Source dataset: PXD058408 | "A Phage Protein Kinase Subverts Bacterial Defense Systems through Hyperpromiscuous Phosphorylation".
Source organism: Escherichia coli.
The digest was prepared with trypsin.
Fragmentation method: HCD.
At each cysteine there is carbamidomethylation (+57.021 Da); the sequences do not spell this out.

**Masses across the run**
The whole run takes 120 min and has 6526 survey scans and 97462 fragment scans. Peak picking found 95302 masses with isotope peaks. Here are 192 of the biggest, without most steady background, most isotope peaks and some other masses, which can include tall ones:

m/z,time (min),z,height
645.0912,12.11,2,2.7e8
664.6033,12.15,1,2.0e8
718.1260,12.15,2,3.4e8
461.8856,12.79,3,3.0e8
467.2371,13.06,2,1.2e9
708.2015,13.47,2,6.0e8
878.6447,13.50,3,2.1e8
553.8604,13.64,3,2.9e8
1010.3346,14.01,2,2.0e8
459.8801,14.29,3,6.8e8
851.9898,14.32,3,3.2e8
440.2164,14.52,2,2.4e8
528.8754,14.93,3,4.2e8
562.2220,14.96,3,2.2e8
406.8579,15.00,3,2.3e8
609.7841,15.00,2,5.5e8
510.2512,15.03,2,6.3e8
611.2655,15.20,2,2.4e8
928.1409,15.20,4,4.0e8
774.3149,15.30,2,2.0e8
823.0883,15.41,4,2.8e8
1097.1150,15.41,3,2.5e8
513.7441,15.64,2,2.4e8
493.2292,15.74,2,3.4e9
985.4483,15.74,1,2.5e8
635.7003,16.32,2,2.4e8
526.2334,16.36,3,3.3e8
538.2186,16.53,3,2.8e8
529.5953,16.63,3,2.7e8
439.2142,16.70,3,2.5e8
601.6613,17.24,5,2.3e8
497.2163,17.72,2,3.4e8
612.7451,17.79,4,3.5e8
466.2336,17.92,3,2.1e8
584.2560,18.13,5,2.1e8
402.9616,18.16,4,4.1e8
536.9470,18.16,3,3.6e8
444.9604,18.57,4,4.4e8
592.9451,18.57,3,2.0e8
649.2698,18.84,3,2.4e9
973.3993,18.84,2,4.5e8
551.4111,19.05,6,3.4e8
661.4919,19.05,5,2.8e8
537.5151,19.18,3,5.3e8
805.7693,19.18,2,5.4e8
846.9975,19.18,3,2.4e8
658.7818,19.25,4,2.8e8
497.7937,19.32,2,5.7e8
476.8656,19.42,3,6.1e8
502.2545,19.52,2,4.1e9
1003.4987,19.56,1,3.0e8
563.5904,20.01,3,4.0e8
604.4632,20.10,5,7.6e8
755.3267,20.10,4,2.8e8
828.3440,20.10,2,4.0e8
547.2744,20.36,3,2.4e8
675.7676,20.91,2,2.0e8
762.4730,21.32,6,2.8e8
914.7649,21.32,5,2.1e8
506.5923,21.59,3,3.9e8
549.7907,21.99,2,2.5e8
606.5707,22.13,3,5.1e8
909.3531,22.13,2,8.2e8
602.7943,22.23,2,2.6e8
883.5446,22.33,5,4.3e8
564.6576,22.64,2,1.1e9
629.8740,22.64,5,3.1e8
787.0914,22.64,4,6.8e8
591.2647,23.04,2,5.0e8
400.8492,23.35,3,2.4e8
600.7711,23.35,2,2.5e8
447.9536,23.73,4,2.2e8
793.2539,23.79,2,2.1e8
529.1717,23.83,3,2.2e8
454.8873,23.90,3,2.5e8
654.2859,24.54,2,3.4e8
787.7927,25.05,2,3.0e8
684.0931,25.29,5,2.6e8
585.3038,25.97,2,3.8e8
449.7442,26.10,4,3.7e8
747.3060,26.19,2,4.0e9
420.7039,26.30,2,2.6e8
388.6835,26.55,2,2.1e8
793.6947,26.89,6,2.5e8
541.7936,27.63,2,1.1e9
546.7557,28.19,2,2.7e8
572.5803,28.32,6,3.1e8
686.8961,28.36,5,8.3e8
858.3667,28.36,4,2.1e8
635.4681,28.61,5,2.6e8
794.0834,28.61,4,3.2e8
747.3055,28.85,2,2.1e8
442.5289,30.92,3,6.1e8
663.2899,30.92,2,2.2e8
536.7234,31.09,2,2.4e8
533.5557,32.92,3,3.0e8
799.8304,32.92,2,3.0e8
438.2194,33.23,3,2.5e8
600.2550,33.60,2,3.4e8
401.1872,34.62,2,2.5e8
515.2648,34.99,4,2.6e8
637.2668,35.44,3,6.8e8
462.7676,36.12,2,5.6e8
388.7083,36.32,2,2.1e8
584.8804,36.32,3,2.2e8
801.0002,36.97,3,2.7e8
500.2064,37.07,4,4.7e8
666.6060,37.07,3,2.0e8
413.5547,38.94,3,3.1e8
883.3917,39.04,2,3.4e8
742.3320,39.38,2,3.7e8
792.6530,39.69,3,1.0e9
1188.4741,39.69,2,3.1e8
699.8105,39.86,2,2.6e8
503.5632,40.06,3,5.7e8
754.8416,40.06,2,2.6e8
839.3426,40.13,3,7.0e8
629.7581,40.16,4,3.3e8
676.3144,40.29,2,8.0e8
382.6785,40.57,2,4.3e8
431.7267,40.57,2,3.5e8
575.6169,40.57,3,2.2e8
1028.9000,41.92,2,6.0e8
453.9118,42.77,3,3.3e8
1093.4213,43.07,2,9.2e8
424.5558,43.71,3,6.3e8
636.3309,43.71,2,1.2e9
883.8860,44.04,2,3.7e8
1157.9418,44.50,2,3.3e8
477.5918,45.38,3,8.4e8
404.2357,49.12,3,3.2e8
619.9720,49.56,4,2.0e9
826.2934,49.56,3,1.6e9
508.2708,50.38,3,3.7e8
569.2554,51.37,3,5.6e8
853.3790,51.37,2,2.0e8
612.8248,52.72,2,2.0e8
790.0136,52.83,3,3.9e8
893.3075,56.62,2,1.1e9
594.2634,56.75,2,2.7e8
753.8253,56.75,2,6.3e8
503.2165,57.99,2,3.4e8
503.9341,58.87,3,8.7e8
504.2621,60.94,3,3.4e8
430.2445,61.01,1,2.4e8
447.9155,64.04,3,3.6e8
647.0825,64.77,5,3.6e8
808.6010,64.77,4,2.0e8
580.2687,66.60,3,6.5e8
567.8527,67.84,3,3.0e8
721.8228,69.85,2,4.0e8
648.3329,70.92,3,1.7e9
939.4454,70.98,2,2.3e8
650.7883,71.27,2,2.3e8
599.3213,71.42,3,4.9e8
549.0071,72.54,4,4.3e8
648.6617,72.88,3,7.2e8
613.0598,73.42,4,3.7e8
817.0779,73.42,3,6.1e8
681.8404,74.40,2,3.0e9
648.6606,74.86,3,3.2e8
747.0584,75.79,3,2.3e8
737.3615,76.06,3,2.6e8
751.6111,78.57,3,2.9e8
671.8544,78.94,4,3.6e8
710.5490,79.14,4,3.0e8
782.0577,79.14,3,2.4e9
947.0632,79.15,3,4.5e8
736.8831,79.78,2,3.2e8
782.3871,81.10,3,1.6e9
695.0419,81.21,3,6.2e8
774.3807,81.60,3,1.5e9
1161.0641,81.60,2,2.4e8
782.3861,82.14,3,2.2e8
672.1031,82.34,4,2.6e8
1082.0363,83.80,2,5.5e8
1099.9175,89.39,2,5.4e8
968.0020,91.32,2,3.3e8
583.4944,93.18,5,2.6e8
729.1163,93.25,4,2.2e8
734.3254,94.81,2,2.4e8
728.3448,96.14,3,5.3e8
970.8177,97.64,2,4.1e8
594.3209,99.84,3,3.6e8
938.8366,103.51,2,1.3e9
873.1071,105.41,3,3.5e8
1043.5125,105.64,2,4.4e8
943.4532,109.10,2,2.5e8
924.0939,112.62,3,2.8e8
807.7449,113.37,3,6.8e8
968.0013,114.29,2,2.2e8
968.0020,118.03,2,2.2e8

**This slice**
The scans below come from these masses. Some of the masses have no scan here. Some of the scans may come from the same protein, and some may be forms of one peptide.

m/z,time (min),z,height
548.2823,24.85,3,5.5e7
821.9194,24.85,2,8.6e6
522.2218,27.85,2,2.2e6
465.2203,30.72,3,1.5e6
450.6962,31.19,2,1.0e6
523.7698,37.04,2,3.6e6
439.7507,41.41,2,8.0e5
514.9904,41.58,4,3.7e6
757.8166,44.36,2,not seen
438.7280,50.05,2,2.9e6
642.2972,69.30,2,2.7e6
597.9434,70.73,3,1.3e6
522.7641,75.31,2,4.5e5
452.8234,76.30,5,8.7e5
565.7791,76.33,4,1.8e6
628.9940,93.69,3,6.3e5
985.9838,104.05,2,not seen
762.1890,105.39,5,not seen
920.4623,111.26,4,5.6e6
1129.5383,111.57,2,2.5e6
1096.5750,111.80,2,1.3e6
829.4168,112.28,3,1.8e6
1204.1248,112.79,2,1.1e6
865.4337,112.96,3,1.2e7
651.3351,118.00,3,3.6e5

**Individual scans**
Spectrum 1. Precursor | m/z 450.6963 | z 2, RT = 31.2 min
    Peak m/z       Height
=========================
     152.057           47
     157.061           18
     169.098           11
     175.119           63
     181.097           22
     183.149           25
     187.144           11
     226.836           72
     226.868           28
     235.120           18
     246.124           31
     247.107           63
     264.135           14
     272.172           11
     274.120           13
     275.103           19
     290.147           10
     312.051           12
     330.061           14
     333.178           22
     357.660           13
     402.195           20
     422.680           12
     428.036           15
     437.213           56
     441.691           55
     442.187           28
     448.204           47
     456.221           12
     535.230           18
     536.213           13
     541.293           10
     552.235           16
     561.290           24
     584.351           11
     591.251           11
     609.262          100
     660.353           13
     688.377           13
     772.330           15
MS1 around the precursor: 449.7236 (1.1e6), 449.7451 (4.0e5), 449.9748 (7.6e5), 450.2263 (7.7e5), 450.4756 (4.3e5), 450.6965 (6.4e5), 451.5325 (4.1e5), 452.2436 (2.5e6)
Peptide: QYGDFDR (confidence 0.99)
Source protein: Ribonuclease I (rna, P21338)
Annotated peaks: y(1) at 175.119, a(2) at 264.135, b(2)-H2O at 274.120, b(2)-NH3 at 275.103, y(2) at 290.147, y(3) at 437.213, precursor-H2O^2 at 441.691, precursor-NH3^2 at 442.187, y(4) at 552.235, y(5)-H2O at 591.251, y(5) at 609.262, y(6) at 772.330

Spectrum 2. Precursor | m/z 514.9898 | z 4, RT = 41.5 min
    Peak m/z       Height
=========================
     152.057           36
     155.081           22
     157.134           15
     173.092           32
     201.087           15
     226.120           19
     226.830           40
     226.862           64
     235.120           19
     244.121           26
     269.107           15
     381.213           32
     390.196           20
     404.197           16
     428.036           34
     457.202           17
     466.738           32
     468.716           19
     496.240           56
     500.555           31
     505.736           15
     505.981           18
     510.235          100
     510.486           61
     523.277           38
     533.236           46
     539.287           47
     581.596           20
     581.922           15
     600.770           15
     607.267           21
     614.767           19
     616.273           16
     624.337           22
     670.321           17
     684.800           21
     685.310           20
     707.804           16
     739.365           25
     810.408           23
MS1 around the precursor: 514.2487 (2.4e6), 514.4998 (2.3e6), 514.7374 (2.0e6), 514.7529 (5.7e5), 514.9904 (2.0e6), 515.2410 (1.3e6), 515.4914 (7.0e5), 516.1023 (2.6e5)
Peptide: EAIKDMHEEYADKDSFK as its M+1 isotope (confidence 0.99)
Annotated peaks: a(2) at 173.092, b(2) at 201.087, internal-MH at 269.107, y(3) at 381.213, b(7)-H2O^2 at 404.197, b(8)-H2O^2 at 468.716, y(4) at 496.240, y(12)^3 at 500.555, precursor-H2O^4 at 510.235, precursor-NH3^4 at 510.486, b(9)-H2O^2 at 533.236, b(5)-H2O at 539.287, y(14)^3 at 581.596, y(10)-H2O^2 at 607.267, b(10)-H2O^2 at 614.767, y(10)^2 at 616.273, y(5) at 624.337, b(6)-H2O at 670.321, y(11)^2 at 684.800, b(12)-H2O^2 at 707.804, y(6) at 739.365, y(7) at 810.408

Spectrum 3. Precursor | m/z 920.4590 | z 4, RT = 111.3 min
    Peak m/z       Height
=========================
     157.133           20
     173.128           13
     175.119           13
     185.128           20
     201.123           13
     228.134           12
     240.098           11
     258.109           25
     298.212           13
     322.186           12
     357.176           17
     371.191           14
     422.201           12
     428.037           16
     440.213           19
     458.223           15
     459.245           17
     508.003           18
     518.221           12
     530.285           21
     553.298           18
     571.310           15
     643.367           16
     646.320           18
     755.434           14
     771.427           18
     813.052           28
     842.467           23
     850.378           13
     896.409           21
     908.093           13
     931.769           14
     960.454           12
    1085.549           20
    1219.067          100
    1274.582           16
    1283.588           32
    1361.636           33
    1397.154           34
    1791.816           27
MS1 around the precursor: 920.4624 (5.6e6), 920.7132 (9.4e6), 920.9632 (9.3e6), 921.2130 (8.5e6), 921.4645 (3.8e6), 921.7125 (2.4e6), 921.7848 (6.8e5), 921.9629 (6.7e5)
Peptide: TSSLSILAIAGVEPYQEKPGEEYMNEAQLAHFR (confidence 0.90)
Source protein: RNA polymerase-binding transcription factor DksA (dksA, P0ABS3)
Annotated peaks: internal-LA-CO at 157.133, internal-SL-CO at 173.128, y(1) at 175.119, internal-LA at 185.128, internal-SL at 201.123, internal-AGV at 228.134, b(3)-H2O at 258.109, internal-ILA at 298.212, y(2) at 322.186, internal-AGVE at 357.176, b(4)-H2O at 371.191, b(5)-H2O at 458.223, y(3) at 459.245, internal-EPYQ at 518.221, y(4) at 530.285, b(6)-H2O at 571.310, y(5) at 643.367, internal-PYQEK at 646.320, b(8)-H2O at 755.434, y(6) at 771.427, y(20)^3 at 813.052, y(7) at 842.467, y(15)^2 at 896.409, y(23)^3 at 908.093, y(24)^3 at 931.769, y(16)^2 at 960.454, y(9) at 1085.549, y(20)^2 at 1219.067, y(21)-H2O^2 at 1274.582, y(21)^2 at 1283.588, y(23)^2 at 1361.636, y(24)^2 at 1397.154, y(15) at 1791.816

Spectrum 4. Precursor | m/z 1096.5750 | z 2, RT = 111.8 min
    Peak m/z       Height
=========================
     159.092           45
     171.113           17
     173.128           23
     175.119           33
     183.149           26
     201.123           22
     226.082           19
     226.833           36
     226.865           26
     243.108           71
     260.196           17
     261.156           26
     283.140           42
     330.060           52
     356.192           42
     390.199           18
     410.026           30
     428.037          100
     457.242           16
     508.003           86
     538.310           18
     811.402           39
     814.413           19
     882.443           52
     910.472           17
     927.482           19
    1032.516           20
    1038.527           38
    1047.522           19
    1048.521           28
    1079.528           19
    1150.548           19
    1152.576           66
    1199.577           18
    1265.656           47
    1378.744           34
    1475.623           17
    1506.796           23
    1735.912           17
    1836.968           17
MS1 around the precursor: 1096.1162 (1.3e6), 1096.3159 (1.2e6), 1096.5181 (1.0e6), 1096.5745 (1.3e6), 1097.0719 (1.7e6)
Peptide: NQLTTQQLINGVAGTDFMLK (confidence 0.99)
Source protein: Periplasmic chaperone PpiD (ppiD, P0ADY1)
Annotated peaks: internal-VA at 171.113, b(2)-NH3 at 226.082, b(2) at 243.108, y(2) at 260.196, b(3) at 356.192, b(4) at 457.242, y(4) at 538.310, y(7) at 811.402, b(7) at 814.413, y(8) at 882.443, b(8)-NH3 at 910.472, b(8) at 927.482, y(10) at 1038.527, y(11) at 1152.576, y(12) at 1265.656, y(13) at 1378.744, y(14) at 1506.796, y(16) at 1735.912, y(17) at 1836.968

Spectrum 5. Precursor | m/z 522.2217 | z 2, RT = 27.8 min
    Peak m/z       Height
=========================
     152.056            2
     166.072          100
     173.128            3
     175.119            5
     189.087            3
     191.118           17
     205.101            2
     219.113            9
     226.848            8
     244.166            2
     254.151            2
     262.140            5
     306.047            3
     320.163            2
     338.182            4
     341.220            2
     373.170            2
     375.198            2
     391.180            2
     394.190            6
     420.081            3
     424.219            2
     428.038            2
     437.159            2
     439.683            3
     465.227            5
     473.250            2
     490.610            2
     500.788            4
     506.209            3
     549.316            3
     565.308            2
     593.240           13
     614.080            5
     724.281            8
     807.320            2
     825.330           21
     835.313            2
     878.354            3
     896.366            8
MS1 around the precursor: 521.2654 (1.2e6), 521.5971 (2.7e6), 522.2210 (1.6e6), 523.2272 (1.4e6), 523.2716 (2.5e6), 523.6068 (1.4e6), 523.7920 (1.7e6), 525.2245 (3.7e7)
Peptide: FATMSDEDK (confidence 0.99)
Source protein: Mannonate dehydratase (uxuA, P24215)
Annotated peaks: a(2) at 191.118, b(2) at 219.113, y(2) at 262.140, b(3) at 320.163, y(3)-H2O at 373.170, y(3) at 391.180, y(8)-H2O^2 at 439.683, y(4) at 506.209, y(5) at 593.240, y(6) at 724.281, y(7)-H2O at 807.320, y(7) at 825.330, y(8)-H2O at 878.354, y(8) at 896.366

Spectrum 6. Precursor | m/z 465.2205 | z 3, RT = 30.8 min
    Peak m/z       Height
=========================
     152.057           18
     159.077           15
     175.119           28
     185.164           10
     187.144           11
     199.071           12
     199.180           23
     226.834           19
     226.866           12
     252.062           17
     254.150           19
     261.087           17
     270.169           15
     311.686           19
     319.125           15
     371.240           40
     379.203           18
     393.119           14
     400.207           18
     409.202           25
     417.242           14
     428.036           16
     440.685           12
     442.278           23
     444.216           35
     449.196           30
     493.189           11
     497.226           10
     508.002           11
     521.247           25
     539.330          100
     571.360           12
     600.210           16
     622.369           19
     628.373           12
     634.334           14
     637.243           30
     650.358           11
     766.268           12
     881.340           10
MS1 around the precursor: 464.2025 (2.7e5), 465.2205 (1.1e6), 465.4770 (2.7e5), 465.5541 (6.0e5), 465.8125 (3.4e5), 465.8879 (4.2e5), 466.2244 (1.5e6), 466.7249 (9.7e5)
Peptide: unknown

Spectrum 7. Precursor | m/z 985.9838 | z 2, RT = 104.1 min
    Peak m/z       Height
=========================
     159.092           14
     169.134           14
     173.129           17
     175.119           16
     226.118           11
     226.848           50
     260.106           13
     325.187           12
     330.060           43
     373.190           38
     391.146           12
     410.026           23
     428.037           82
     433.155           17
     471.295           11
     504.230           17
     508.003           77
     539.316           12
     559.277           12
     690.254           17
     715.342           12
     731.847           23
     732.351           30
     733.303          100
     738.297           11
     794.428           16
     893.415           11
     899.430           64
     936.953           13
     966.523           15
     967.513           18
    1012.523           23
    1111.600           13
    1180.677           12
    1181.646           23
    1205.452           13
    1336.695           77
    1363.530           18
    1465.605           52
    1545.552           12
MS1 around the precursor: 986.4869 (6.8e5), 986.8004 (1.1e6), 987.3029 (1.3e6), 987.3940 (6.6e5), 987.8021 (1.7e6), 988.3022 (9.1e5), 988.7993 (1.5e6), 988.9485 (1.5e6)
Peptide: LMQMMPQVLPSPDAMGPK (confidence 0.90)
Source protein: Cell shape-determining protein MreC (mreC, P16926)
Annotated peaks: internal-AMG at 260.106, internal-PQV at 325.187, b(3) at 373.190, internal-MQM at 391.146, b(4) at 504.230, y(7) at 715.342, y(9) at 899.430, y(10) at 1012.523, y(11) at 1111.600, y(13) at 1336.695

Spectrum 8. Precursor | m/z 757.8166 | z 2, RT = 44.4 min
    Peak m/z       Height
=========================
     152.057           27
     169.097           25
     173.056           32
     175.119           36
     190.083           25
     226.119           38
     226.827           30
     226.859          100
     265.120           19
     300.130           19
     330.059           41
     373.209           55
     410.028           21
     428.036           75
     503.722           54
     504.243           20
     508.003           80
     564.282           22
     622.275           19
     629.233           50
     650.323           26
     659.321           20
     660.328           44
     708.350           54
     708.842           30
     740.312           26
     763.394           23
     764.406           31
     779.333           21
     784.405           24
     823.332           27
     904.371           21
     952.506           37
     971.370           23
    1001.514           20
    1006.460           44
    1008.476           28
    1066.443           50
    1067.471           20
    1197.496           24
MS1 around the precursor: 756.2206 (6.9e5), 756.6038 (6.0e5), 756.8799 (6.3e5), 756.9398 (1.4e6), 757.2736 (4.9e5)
Peptide: DKPSYGMATDMQGN (confidence 0.85)
Source protein: Periplasmic chaperone PpiD (ppiD, P0ADY1)
Annotated peaks: y(2)-NH3 at 173.056, y(2) at 190.083, b(2)-H2O at 226.119, y(3)-H2O at 300.130, b(7) at 779.333, b(10) at 1066.443, b(11) at 1197.496

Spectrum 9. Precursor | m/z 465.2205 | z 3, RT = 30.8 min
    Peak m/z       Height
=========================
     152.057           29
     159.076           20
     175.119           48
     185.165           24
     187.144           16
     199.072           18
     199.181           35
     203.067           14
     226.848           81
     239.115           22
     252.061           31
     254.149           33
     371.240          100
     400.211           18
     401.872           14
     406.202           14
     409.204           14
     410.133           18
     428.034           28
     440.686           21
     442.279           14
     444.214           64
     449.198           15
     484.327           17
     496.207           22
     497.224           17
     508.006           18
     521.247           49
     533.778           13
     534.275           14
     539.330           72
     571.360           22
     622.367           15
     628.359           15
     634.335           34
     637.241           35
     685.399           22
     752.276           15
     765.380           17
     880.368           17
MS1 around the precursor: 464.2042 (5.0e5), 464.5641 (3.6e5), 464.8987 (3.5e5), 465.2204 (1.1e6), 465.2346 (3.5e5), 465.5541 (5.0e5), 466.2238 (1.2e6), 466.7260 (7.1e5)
Peptide: no confident match

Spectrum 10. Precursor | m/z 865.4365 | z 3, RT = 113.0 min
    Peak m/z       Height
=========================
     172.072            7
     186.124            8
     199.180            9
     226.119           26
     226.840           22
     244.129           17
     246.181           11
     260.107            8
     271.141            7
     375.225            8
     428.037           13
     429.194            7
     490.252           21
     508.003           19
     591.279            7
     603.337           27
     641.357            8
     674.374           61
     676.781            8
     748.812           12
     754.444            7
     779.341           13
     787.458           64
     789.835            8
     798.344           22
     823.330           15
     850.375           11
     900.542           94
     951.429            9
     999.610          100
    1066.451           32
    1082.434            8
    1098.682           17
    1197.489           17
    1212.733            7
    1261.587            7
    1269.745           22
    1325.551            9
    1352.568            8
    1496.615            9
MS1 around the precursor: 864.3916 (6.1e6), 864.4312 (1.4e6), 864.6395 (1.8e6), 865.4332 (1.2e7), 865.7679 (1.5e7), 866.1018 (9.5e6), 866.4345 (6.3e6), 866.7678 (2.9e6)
Compared with scan 8, the neutral mass is about 1079.67 Da heavier. The peaks in common include scan 8's b(7), b(10) and b(11). Shifted by that mass: scan 8's y(2) to 1269.745 (y(12) here).
Peptide: DKPSYGMATDMQGNVVLLALDEVK (confidence 0.99)
Source protein: Periplasmic chaperone PpiD (ppiD, P0ADY1)
Annotated peaks: internal-GN at 172.072, b(2)-H2O at 226.119, b(2) at 244.129, y(2) at 246.181, internal-MQ at 260.107, internal-GNV at 271.141, y(3) at 375.225, y(4) at 490.252, b(5) at 591.279, y(5) at 603.337, y(6) at 674.374, b(14)^2 at 748.812, b(7) at 779.341, y(7) at 787.458, b(15)-NH3^2 at 789.835, b(15)^2 at 798.344, b(8) at 850.375, y(8) at 900.542, b(9) at 951.429, y(9) at 999.610, b(10) at 1066.451, y(10) at 1098.682, b(11) at 1197.489, y(12) at 1269.745, b(12) at 1325.551, b(14) at 1496.615

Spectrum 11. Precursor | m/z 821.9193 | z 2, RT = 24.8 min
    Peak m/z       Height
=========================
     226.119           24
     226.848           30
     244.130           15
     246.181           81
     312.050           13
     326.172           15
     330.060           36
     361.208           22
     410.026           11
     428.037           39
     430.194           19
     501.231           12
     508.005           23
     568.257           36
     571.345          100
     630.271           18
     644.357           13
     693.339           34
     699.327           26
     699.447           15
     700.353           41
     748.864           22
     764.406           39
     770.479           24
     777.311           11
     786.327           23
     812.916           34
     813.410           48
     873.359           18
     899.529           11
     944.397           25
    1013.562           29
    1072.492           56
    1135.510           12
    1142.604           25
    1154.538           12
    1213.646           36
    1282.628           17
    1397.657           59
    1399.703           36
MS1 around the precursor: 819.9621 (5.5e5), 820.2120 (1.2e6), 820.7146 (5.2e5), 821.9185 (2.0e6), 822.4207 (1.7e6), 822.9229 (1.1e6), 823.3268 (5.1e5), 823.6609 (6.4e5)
Peptide: DKGEAENEAKPIDVK (confidence 0.99)
Source protein: NADH-quinone oxidoreductase subunit I (nuoI, P0AFD8)
Annotated peaks: b(2)-H2O at 226.119, b(2) at 244.130, y(2) at 246.181, internal-PID at 326.172, y(3) at 361.208, b(4) at 430.194, b(5) at 501.231, y(5) at 571.345, b(6) at 630.271, b(13)^2 at 699.327, y(6) at 699.447, y(13)^2 at 700.353, b(14)^2 at 748.864, y(14)^2 at 764.406, y(7) at 770.479, precursor-H2O^2 at 812.916, precursor-NH3^2 at 813.410, b(8) at 873.359, y(8) at 899.529, b(9) at 944.397, y(9) at 1013.562, b(10) at 1072.492, y(10) at 1142.604, y(11) at 1213.646, b(12) at 1282.628, b(13) at 1397.657, y(13) at 1399.703

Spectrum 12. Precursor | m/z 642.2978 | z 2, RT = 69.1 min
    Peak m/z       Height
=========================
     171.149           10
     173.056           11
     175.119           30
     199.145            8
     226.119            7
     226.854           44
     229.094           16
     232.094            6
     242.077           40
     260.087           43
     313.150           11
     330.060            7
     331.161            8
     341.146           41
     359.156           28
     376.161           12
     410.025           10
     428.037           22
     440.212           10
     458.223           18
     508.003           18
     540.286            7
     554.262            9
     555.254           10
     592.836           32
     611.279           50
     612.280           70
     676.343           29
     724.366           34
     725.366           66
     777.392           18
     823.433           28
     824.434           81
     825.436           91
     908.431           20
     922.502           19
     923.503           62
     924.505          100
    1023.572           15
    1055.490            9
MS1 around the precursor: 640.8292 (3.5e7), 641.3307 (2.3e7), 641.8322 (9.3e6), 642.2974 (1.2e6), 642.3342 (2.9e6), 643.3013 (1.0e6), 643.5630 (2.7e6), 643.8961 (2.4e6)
Peptide: NNFMTPEQFR (confidence 0.90)
Source protein: Periplasmic chaperone PpiD (ppiD, P0ADY1)
Annotated peaks: y(1) at 175.119, b(2) at 229.094, b(3) at 376.161, y(5) at 676.343, y(6) at 777.392, y(7) at 908.431, y(8) at 1055.490
Apparently also in the isolation window: DGSVVVLGYTDR/2 at m/z 640.83, with b(2) at 173.056, b(3) at 260.087, b(4) at 359.156, b(5) at 458.223, y(4) at 554.262, y(5) at 611.279, y(6) at 724.366, y(7) at 823.433, y(8) at 922.502

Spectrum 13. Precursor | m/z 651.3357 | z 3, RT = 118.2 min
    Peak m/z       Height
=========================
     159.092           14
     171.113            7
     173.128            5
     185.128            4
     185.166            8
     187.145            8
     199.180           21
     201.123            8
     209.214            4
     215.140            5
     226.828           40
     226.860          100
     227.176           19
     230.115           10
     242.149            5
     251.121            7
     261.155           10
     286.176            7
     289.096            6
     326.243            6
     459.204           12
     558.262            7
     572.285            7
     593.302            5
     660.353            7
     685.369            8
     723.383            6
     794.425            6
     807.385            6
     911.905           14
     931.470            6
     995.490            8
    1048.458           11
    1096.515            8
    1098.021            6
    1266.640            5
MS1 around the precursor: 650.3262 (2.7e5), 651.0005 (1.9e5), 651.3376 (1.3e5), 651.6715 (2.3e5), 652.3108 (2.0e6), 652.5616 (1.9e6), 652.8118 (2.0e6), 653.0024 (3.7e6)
Peptide: no peptide assigned

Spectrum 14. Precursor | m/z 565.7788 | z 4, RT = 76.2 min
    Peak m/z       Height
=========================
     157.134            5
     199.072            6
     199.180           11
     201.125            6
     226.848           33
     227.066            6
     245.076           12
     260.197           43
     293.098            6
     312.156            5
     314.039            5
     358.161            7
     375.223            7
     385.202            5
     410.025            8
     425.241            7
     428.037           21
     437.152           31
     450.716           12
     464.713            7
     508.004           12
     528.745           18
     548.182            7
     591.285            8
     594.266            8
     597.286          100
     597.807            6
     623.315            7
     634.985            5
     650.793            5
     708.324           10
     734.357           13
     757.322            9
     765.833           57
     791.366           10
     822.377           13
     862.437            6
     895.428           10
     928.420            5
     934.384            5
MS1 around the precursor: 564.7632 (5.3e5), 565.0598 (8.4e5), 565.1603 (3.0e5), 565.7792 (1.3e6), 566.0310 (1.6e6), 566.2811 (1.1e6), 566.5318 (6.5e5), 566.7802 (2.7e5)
Peptide: EDLIPMRPDHGHQMLDDLK (confidence 0.90)
Source protein: Mannonate dehydratase (uxuA, P24215)
Annotated peaks: b(2)-H2O at 227.066, b(2) at 245.076, y(2) at 260.197, b(3) at 358.161, y(3) at 375.223, internal-PMR at 385.202, y(10)^2 at 597.286, y(16)^3 at 634.985, y(7) at 862.437, y(15)^2 at 895.428

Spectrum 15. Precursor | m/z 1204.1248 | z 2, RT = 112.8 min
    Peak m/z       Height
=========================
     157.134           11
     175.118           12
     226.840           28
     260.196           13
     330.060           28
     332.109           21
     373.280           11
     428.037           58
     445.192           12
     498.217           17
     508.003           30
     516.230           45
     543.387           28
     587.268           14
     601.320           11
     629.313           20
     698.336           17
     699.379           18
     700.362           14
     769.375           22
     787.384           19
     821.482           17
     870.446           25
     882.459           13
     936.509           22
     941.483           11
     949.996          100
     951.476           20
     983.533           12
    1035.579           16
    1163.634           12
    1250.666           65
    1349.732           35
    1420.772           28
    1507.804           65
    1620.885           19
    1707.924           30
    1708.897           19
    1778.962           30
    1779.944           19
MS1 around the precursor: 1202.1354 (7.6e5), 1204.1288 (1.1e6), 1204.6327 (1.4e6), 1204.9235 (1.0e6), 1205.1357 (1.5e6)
Peptide: AITDDIASLSAVSQVDYDGIILK (confidence 0.90)
Source protein: Protein HemX (hemX, P09127)
Annotated peaks: a(2) at 157.134, y(2) at 260.196, internal-TDD at 332.109, y(3) at 373.280, internal-ITDD at 445.192, b(5)-H2O at 498.217, b(5) at 516.230, y(5) at 543.387, a(6) at 601.320, b(6) at 629.313, b(7) at 700.362, b(8)-H2O at 769.375, b(8) at 787.384, y(7) at 821.482, b(9)-H2O at 882.459, y(8) at 936.509, y(9) at 1035.579, y(10) at 1163.634, y(11) at 1250.666, y(12) at 1349.732, y(13) at 1420.772, y(14) at 1507.804, y(15) at 1620.885, y(16) at 1707.924, y(17) at 1778.962

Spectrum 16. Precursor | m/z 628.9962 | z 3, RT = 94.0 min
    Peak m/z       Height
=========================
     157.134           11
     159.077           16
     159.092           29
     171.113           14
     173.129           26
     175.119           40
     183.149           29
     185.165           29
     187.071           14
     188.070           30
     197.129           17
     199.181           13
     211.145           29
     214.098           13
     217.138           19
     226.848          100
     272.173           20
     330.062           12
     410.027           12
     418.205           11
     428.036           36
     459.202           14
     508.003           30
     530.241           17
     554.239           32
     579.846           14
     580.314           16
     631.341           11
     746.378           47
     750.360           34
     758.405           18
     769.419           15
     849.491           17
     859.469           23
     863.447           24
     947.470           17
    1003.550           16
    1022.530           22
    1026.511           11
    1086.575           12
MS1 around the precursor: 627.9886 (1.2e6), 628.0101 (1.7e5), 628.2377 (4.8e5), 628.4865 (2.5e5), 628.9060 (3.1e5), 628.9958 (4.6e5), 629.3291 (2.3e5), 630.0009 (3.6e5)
Peptide: EMHGVPVIYLSQLNER (confidence 0.90)
Source protein: UDP-N-acetylmuramoyl-L-alanyl-D-glutamate--2,6-diaminopimelate ligase (murE, Q8X9Z2)
Annotated peaks: y(1) at 175.119, y(3) at 418.205, b(5) at 554.239, y(6) at 746.378, b(7) at 750.360, y(7) at 859.469, b(8) at 863.447, y(8) at 1022.530, b(9) at 1026.511

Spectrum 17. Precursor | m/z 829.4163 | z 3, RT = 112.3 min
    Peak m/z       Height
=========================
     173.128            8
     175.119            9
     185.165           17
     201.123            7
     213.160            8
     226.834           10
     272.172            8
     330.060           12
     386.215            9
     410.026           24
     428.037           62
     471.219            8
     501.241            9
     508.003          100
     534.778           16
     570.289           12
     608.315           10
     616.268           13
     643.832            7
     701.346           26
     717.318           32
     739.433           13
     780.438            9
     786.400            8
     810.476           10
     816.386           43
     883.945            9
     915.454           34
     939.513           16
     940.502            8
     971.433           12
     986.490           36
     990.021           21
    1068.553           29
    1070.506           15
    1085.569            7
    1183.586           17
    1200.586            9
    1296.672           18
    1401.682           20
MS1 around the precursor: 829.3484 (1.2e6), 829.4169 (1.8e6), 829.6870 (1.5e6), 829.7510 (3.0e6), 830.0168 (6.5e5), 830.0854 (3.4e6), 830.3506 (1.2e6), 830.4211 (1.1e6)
Peptide: RPLMGAIAEEFADVAVVTDDNPR (confidence 0.99)
Source protein: UDP-N-acetylmuramoyl-L-alanyl-D-glutamate--2,6-diaminopimelate ligase (murE, Q8X9Z2)
Annotated peaks: internal-VT-CO at 173.128, y(1) at 175.119, internal-VT at 201.123, y(2) at 272.172, y(3) at 386.215, y(4) at 501.241, b(10)^2 at 534.778, b(11)^2 at 608.315, y(5) at 616.268, b(12)^2 at 643.832, b(13)^2 at 701.346, y(6) at 717.318, b(7) at 739.433, b(15)^2 at 786.400, y(7) at 816.386, y(8) at 915.454, b(9) at 939.513, y(9) at 986.490, b(10) at 1068.553, y(10) at 1085.569, y(11) at 1200.586, b(13) at 1401.682

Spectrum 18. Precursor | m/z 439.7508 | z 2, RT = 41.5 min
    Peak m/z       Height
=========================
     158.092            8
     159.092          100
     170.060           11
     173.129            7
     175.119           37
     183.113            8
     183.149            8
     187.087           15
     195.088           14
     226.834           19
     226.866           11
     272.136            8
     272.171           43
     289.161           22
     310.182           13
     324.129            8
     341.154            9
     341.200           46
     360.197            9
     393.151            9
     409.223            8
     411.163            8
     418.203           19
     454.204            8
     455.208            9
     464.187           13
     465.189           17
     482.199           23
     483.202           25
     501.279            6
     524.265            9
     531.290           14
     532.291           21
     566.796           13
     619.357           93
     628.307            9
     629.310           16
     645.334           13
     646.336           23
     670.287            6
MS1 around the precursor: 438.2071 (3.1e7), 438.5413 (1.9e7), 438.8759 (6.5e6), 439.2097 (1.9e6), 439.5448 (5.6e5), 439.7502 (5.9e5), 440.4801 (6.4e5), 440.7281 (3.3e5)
Peptide: MKPIFSR (confidence 0.90)
Source protein: Cell shape-determining protein MreC (mreC, P16926)
Annotated peaks: y(1)-NH3 at 158.092, y(1) at 175.119, y(5)^2 at 310.182, y(3) at 409.223, y(5) at 619.357

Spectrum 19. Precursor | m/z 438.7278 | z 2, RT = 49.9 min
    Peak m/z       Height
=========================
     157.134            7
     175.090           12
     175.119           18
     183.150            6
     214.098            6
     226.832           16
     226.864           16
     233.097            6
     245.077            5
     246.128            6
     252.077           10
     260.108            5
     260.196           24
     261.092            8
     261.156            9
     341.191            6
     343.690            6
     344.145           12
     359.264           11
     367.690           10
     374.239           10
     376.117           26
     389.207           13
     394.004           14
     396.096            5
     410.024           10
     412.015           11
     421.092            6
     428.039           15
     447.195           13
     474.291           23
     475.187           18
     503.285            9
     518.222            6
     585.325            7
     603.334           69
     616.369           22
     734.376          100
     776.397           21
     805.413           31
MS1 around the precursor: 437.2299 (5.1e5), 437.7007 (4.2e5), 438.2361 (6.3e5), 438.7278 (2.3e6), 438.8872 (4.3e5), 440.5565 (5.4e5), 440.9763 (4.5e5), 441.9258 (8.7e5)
Peptide: AAMEDVLK (confidence 0.99)
Source protein: S-ribosylhomocysteine lyase (luxS, Q8X902)
Annotated peaks: internal-ME-CO at 233.097, internal-ED at 245.077, a(3) at 246.128, y(2) at 260.196, internal-ME at 261.092, internal-EDV at 344.145, y(3) at 359.264, y(6)^2 at 367.690, internal-MED at 376.117, y(4) at 474.291, internal-MEDV at 475.187, y(5)-H2O at 585.325, y(5) at 603.334, y(6) at 734.376, y(7) at 805.413

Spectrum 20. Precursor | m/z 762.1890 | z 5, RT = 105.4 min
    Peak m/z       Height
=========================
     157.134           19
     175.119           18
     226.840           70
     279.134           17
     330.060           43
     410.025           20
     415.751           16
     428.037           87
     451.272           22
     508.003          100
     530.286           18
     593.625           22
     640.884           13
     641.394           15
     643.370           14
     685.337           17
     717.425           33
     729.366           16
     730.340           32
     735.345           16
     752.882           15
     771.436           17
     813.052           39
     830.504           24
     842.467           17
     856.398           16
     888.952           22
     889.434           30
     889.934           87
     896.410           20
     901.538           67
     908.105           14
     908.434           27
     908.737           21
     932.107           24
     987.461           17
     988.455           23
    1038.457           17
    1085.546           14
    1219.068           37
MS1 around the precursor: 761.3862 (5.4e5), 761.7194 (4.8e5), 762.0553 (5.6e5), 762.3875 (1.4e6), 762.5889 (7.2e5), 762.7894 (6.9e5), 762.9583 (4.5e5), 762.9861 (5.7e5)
Compared with scan 3, the neutral mass is about 128.10 Da heavier. Shared peaks include scan 3's y(5), y(6), y(7), y(9), y(15)^2, y(20)^2, y(20)^3 and y(23)^3.
Peptide: KTSSLSILAIAGVEPYQEKPGEEYMNEAQLAHFR (confidence 0.90)
Source protein: RNA polymerase-binding transcription factor DksA (dksA, P0ABS3)
Annotated peaks: y(1) at 175.119, b(8)^2 at 415.751, b(9)^2 at 451.272, y(4) at 530.286, y(5) at 643.370, b(7) at 717.425, y(6) at 771.436, y(20)^3 at 813.052, b(8) at 830.504, y(7) at 842.467, y(15)^2 at 896.410, b(9) at 901.538, y(23)^3 at 908.105, y(23)^3 isotope at 908.434, y(9) at 1085.546, y(20)^2 at 1219.068

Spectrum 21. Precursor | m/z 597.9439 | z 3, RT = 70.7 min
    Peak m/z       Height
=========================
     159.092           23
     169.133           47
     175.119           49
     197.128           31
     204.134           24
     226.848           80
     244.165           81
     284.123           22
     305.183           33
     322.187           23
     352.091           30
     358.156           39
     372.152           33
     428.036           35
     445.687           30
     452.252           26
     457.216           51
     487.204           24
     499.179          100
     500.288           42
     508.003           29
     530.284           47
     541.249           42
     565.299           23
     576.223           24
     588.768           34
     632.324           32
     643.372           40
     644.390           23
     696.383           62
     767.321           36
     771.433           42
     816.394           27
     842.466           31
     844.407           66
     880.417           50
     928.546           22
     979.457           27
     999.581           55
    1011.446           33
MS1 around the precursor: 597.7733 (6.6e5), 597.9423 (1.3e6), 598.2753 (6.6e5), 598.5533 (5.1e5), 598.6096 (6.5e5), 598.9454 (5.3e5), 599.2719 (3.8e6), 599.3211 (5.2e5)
Compared with scan 3, this peptide measures about 1887.00 Da lighter. Shared peaks include scan 3's y(1), y(2), y(4), y(5), y(6) and y(7).
Peptide: PGEEYMNEAQLAHFR (confidence 0.99)
Source protein: RNA polymerase-binding transcription factor DksA (dksA, P0ABS3)
Annotated peaks: y(1) at 175.119, b(3) at 284.123, y(2) at 322.187, y(4) at 530.284, b(5) at 576.223, y(5) at 643.372, y(6) at 771.433, y(7) at 842.466

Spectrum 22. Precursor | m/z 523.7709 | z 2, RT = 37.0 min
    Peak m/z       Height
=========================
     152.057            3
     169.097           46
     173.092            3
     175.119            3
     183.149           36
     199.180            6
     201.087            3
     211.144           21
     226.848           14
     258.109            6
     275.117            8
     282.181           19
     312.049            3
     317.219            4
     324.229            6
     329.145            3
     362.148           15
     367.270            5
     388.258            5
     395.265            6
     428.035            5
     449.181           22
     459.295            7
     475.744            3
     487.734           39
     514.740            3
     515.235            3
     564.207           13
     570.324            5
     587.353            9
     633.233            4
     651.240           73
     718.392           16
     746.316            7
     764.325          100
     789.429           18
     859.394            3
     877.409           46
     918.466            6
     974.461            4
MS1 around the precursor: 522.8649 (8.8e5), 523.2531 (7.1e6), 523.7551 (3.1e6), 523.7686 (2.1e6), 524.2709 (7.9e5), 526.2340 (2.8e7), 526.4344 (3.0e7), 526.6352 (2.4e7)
Peptide: GAEAMQAAGLK (confidence 0.90)
Source protein: Periplasmic chaperone PpiD (ppiD, P0ADY1)
Annotated peaks: b(3) at 258.109, y(3) at 317.219, b(4) at 329.145, y(4) at 388.258, y(5) at 459.295, y(6)-NH3 at 570.324, y(6) at 587.353, y(7) at 718.392, y(8) at 789.429, y(9) at 918.466

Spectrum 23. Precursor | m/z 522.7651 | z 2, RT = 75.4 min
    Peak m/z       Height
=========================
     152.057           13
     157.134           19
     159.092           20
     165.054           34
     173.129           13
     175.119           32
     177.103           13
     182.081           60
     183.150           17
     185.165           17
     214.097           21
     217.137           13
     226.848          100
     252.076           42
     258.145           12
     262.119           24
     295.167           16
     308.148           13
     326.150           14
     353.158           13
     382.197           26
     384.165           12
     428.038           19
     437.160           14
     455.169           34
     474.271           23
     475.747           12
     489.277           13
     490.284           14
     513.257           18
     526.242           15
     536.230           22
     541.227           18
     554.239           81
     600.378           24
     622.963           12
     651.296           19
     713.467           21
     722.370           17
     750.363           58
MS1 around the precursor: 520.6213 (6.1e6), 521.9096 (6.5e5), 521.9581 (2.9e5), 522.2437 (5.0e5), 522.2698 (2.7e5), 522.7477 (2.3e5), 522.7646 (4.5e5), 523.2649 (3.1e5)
Against scan 16, this peptide measures about 840.45 Da lighter. Recurring here: scan 16's b(5) and b(7). Moved by the same mass: that scan's y(8) to 182.081 (y(1) here).
Peptide: EMHGVPVIY (confidence 0.99)
Source protein: UDP-N-acetylmuramoyl-L-alanyl-D-glutamate--2,6-diaminopimelate ligase (murE, Q8X9Z2)
Annotated peaks: y(1) at 182.081, y(2) at 295.167, b(6)^2 at 326.150, b(4)-H2O at 437.160, b(4) at 455.169, a(5) at 526.242, b(5)-H2O at 536.230, b(5) at 554.239, b(6) at 651.296, a(7) at 722.370, b(7) at 750.363

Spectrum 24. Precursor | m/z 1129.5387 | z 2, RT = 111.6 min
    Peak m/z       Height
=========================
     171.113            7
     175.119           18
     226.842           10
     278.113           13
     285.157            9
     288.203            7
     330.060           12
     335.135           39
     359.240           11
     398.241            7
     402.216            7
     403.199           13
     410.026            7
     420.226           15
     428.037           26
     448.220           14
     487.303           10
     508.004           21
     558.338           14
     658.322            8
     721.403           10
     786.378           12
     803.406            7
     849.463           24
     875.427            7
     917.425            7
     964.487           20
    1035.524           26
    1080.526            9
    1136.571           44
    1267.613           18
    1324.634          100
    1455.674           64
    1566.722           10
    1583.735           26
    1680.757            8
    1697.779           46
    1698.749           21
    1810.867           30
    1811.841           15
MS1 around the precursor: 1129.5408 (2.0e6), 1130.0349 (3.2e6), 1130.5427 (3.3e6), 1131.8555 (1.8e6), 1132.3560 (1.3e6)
Peptide: YNGILNQMGMTADQYAQALR (confidence 0.99)
Source protein: Periplasmic chaperone PpiD (ppiD, P0ADY1)
Annotated peaks: internal-GI at 171.113, y(1) at 175.119, b(2) at 278.113, internal-NGI at 285.157, y(2) at 288.203, b(3) at 335.135, y(3) at 359.240, internal-NGIL at 398.241, a(4) at 420.226, b(4) at 448.220, y(4) at 487.303, y(5) at 558.338, b(6)-NH3 at 658.322, y(6) at 721.403, b(7)-NH3 at 786.378, b(7) at 803.406, y(7) at 849.463, b(8)-NH3 at 917.425, y(8) at 964.487, y(9) at 1035.524, y(10) at 1136.571, y(11) at 1267.613, y(12) at 1324.634, y(13) at 1455.674, y(14) at 1583.735, y(15)-NH3 at 1680.757, y(15) at 1697.779, y(16) at 1810.867

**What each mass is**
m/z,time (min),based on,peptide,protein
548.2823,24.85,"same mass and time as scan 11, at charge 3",DKGEAENEAKPIDVK,nuoI
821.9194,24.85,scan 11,DKGEAENEAKPIDVK,nuoI
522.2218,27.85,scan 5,FATMSDEDK,uxuA
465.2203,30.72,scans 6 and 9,unknown,-
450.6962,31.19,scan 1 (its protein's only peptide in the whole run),QYGDFDR,rna (rests on one peptide)
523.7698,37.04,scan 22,GAEAMQAAGLK,ppiD
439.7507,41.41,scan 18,MKPIFSR,mreC
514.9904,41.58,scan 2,EAIKDMHEEYADKDSFK as its M+1 isotope,-
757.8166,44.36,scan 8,DKPSYGMATDMQGN,ppiD
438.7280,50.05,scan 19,AAMEDVLK,luxS
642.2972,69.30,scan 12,NNFMTPEQFR,ppiD
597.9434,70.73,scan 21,PGEEYMNEAQLAHFR,dksA
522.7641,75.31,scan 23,EMHGVPVIY,murE
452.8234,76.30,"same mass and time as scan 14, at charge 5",EDLIPMRPDHGHQMLDDLK,uxuA
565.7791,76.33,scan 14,EDLIPMRPDHGHQMLDDLK,uxuA
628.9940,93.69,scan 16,EMHGVPVIYLSQLNER,murE
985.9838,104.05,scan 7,LMQMMPQVLPSPDAMGPK,mreC
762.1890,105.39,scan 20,KTSSLSILAIAGVEPYQEKPGEEYMNEAQLAHFR,dksA
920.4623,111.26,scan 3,TSSLSILAIAGVEPYQEKPGEEYMNEAQLAHFR,dksA
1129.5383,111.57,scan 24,YNGILNQMGMTADQYAQALR,ppiD
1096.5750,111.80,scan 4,NQLTTQQLINGVAGTDFMLK,ppiD
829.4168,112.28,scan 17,RPLMGAIAEEFADVAVVTDDNPR,murE
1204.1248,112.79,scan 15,AITDDIASLSAVSQVDYDGIILK,hemX
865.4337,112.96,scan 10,DKPSYGMATDMQGNVVLLALDEVK,ppiD
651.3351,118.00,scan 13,unknown,-

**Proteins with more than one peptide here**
- Scans 3, 20 and 21: 3 peptides of RNA polymerase-binding transcription factor DksA (dksA, P0ABS3). These scans cover residues 8-41 of its 151 residues.
- Scans 4, 8, 10, 12, 22 and 24: 6 peptides of Periplasmic chaperone PpiD (ppiD, P0ADY1). These scans cover residues 138-177, 223-232, 515-525 and 553-576 of its 623 residues.
- Scans 5 and 14: 2 peptides of Mannonate dehydratase (uxuA, P24215). These scans cover residues 162-170 and 343-361 of its 394 residues.
- Scans 7 and 18: 2 peptides of Cell shape-determining protein MreC (mreC, P16926). These scans cover residues 1-7 and 293-310 of its 367 residues.
- Scans 16, 17 and 23: 3 peptides of UDP-N-acetylmuramoyl-L-alanyl-D-glutamate--2,6-diaminopimelate ligase (murE, Q8X9Z2). These scans cover residues 78-93 and 395-417 of its 495 residues.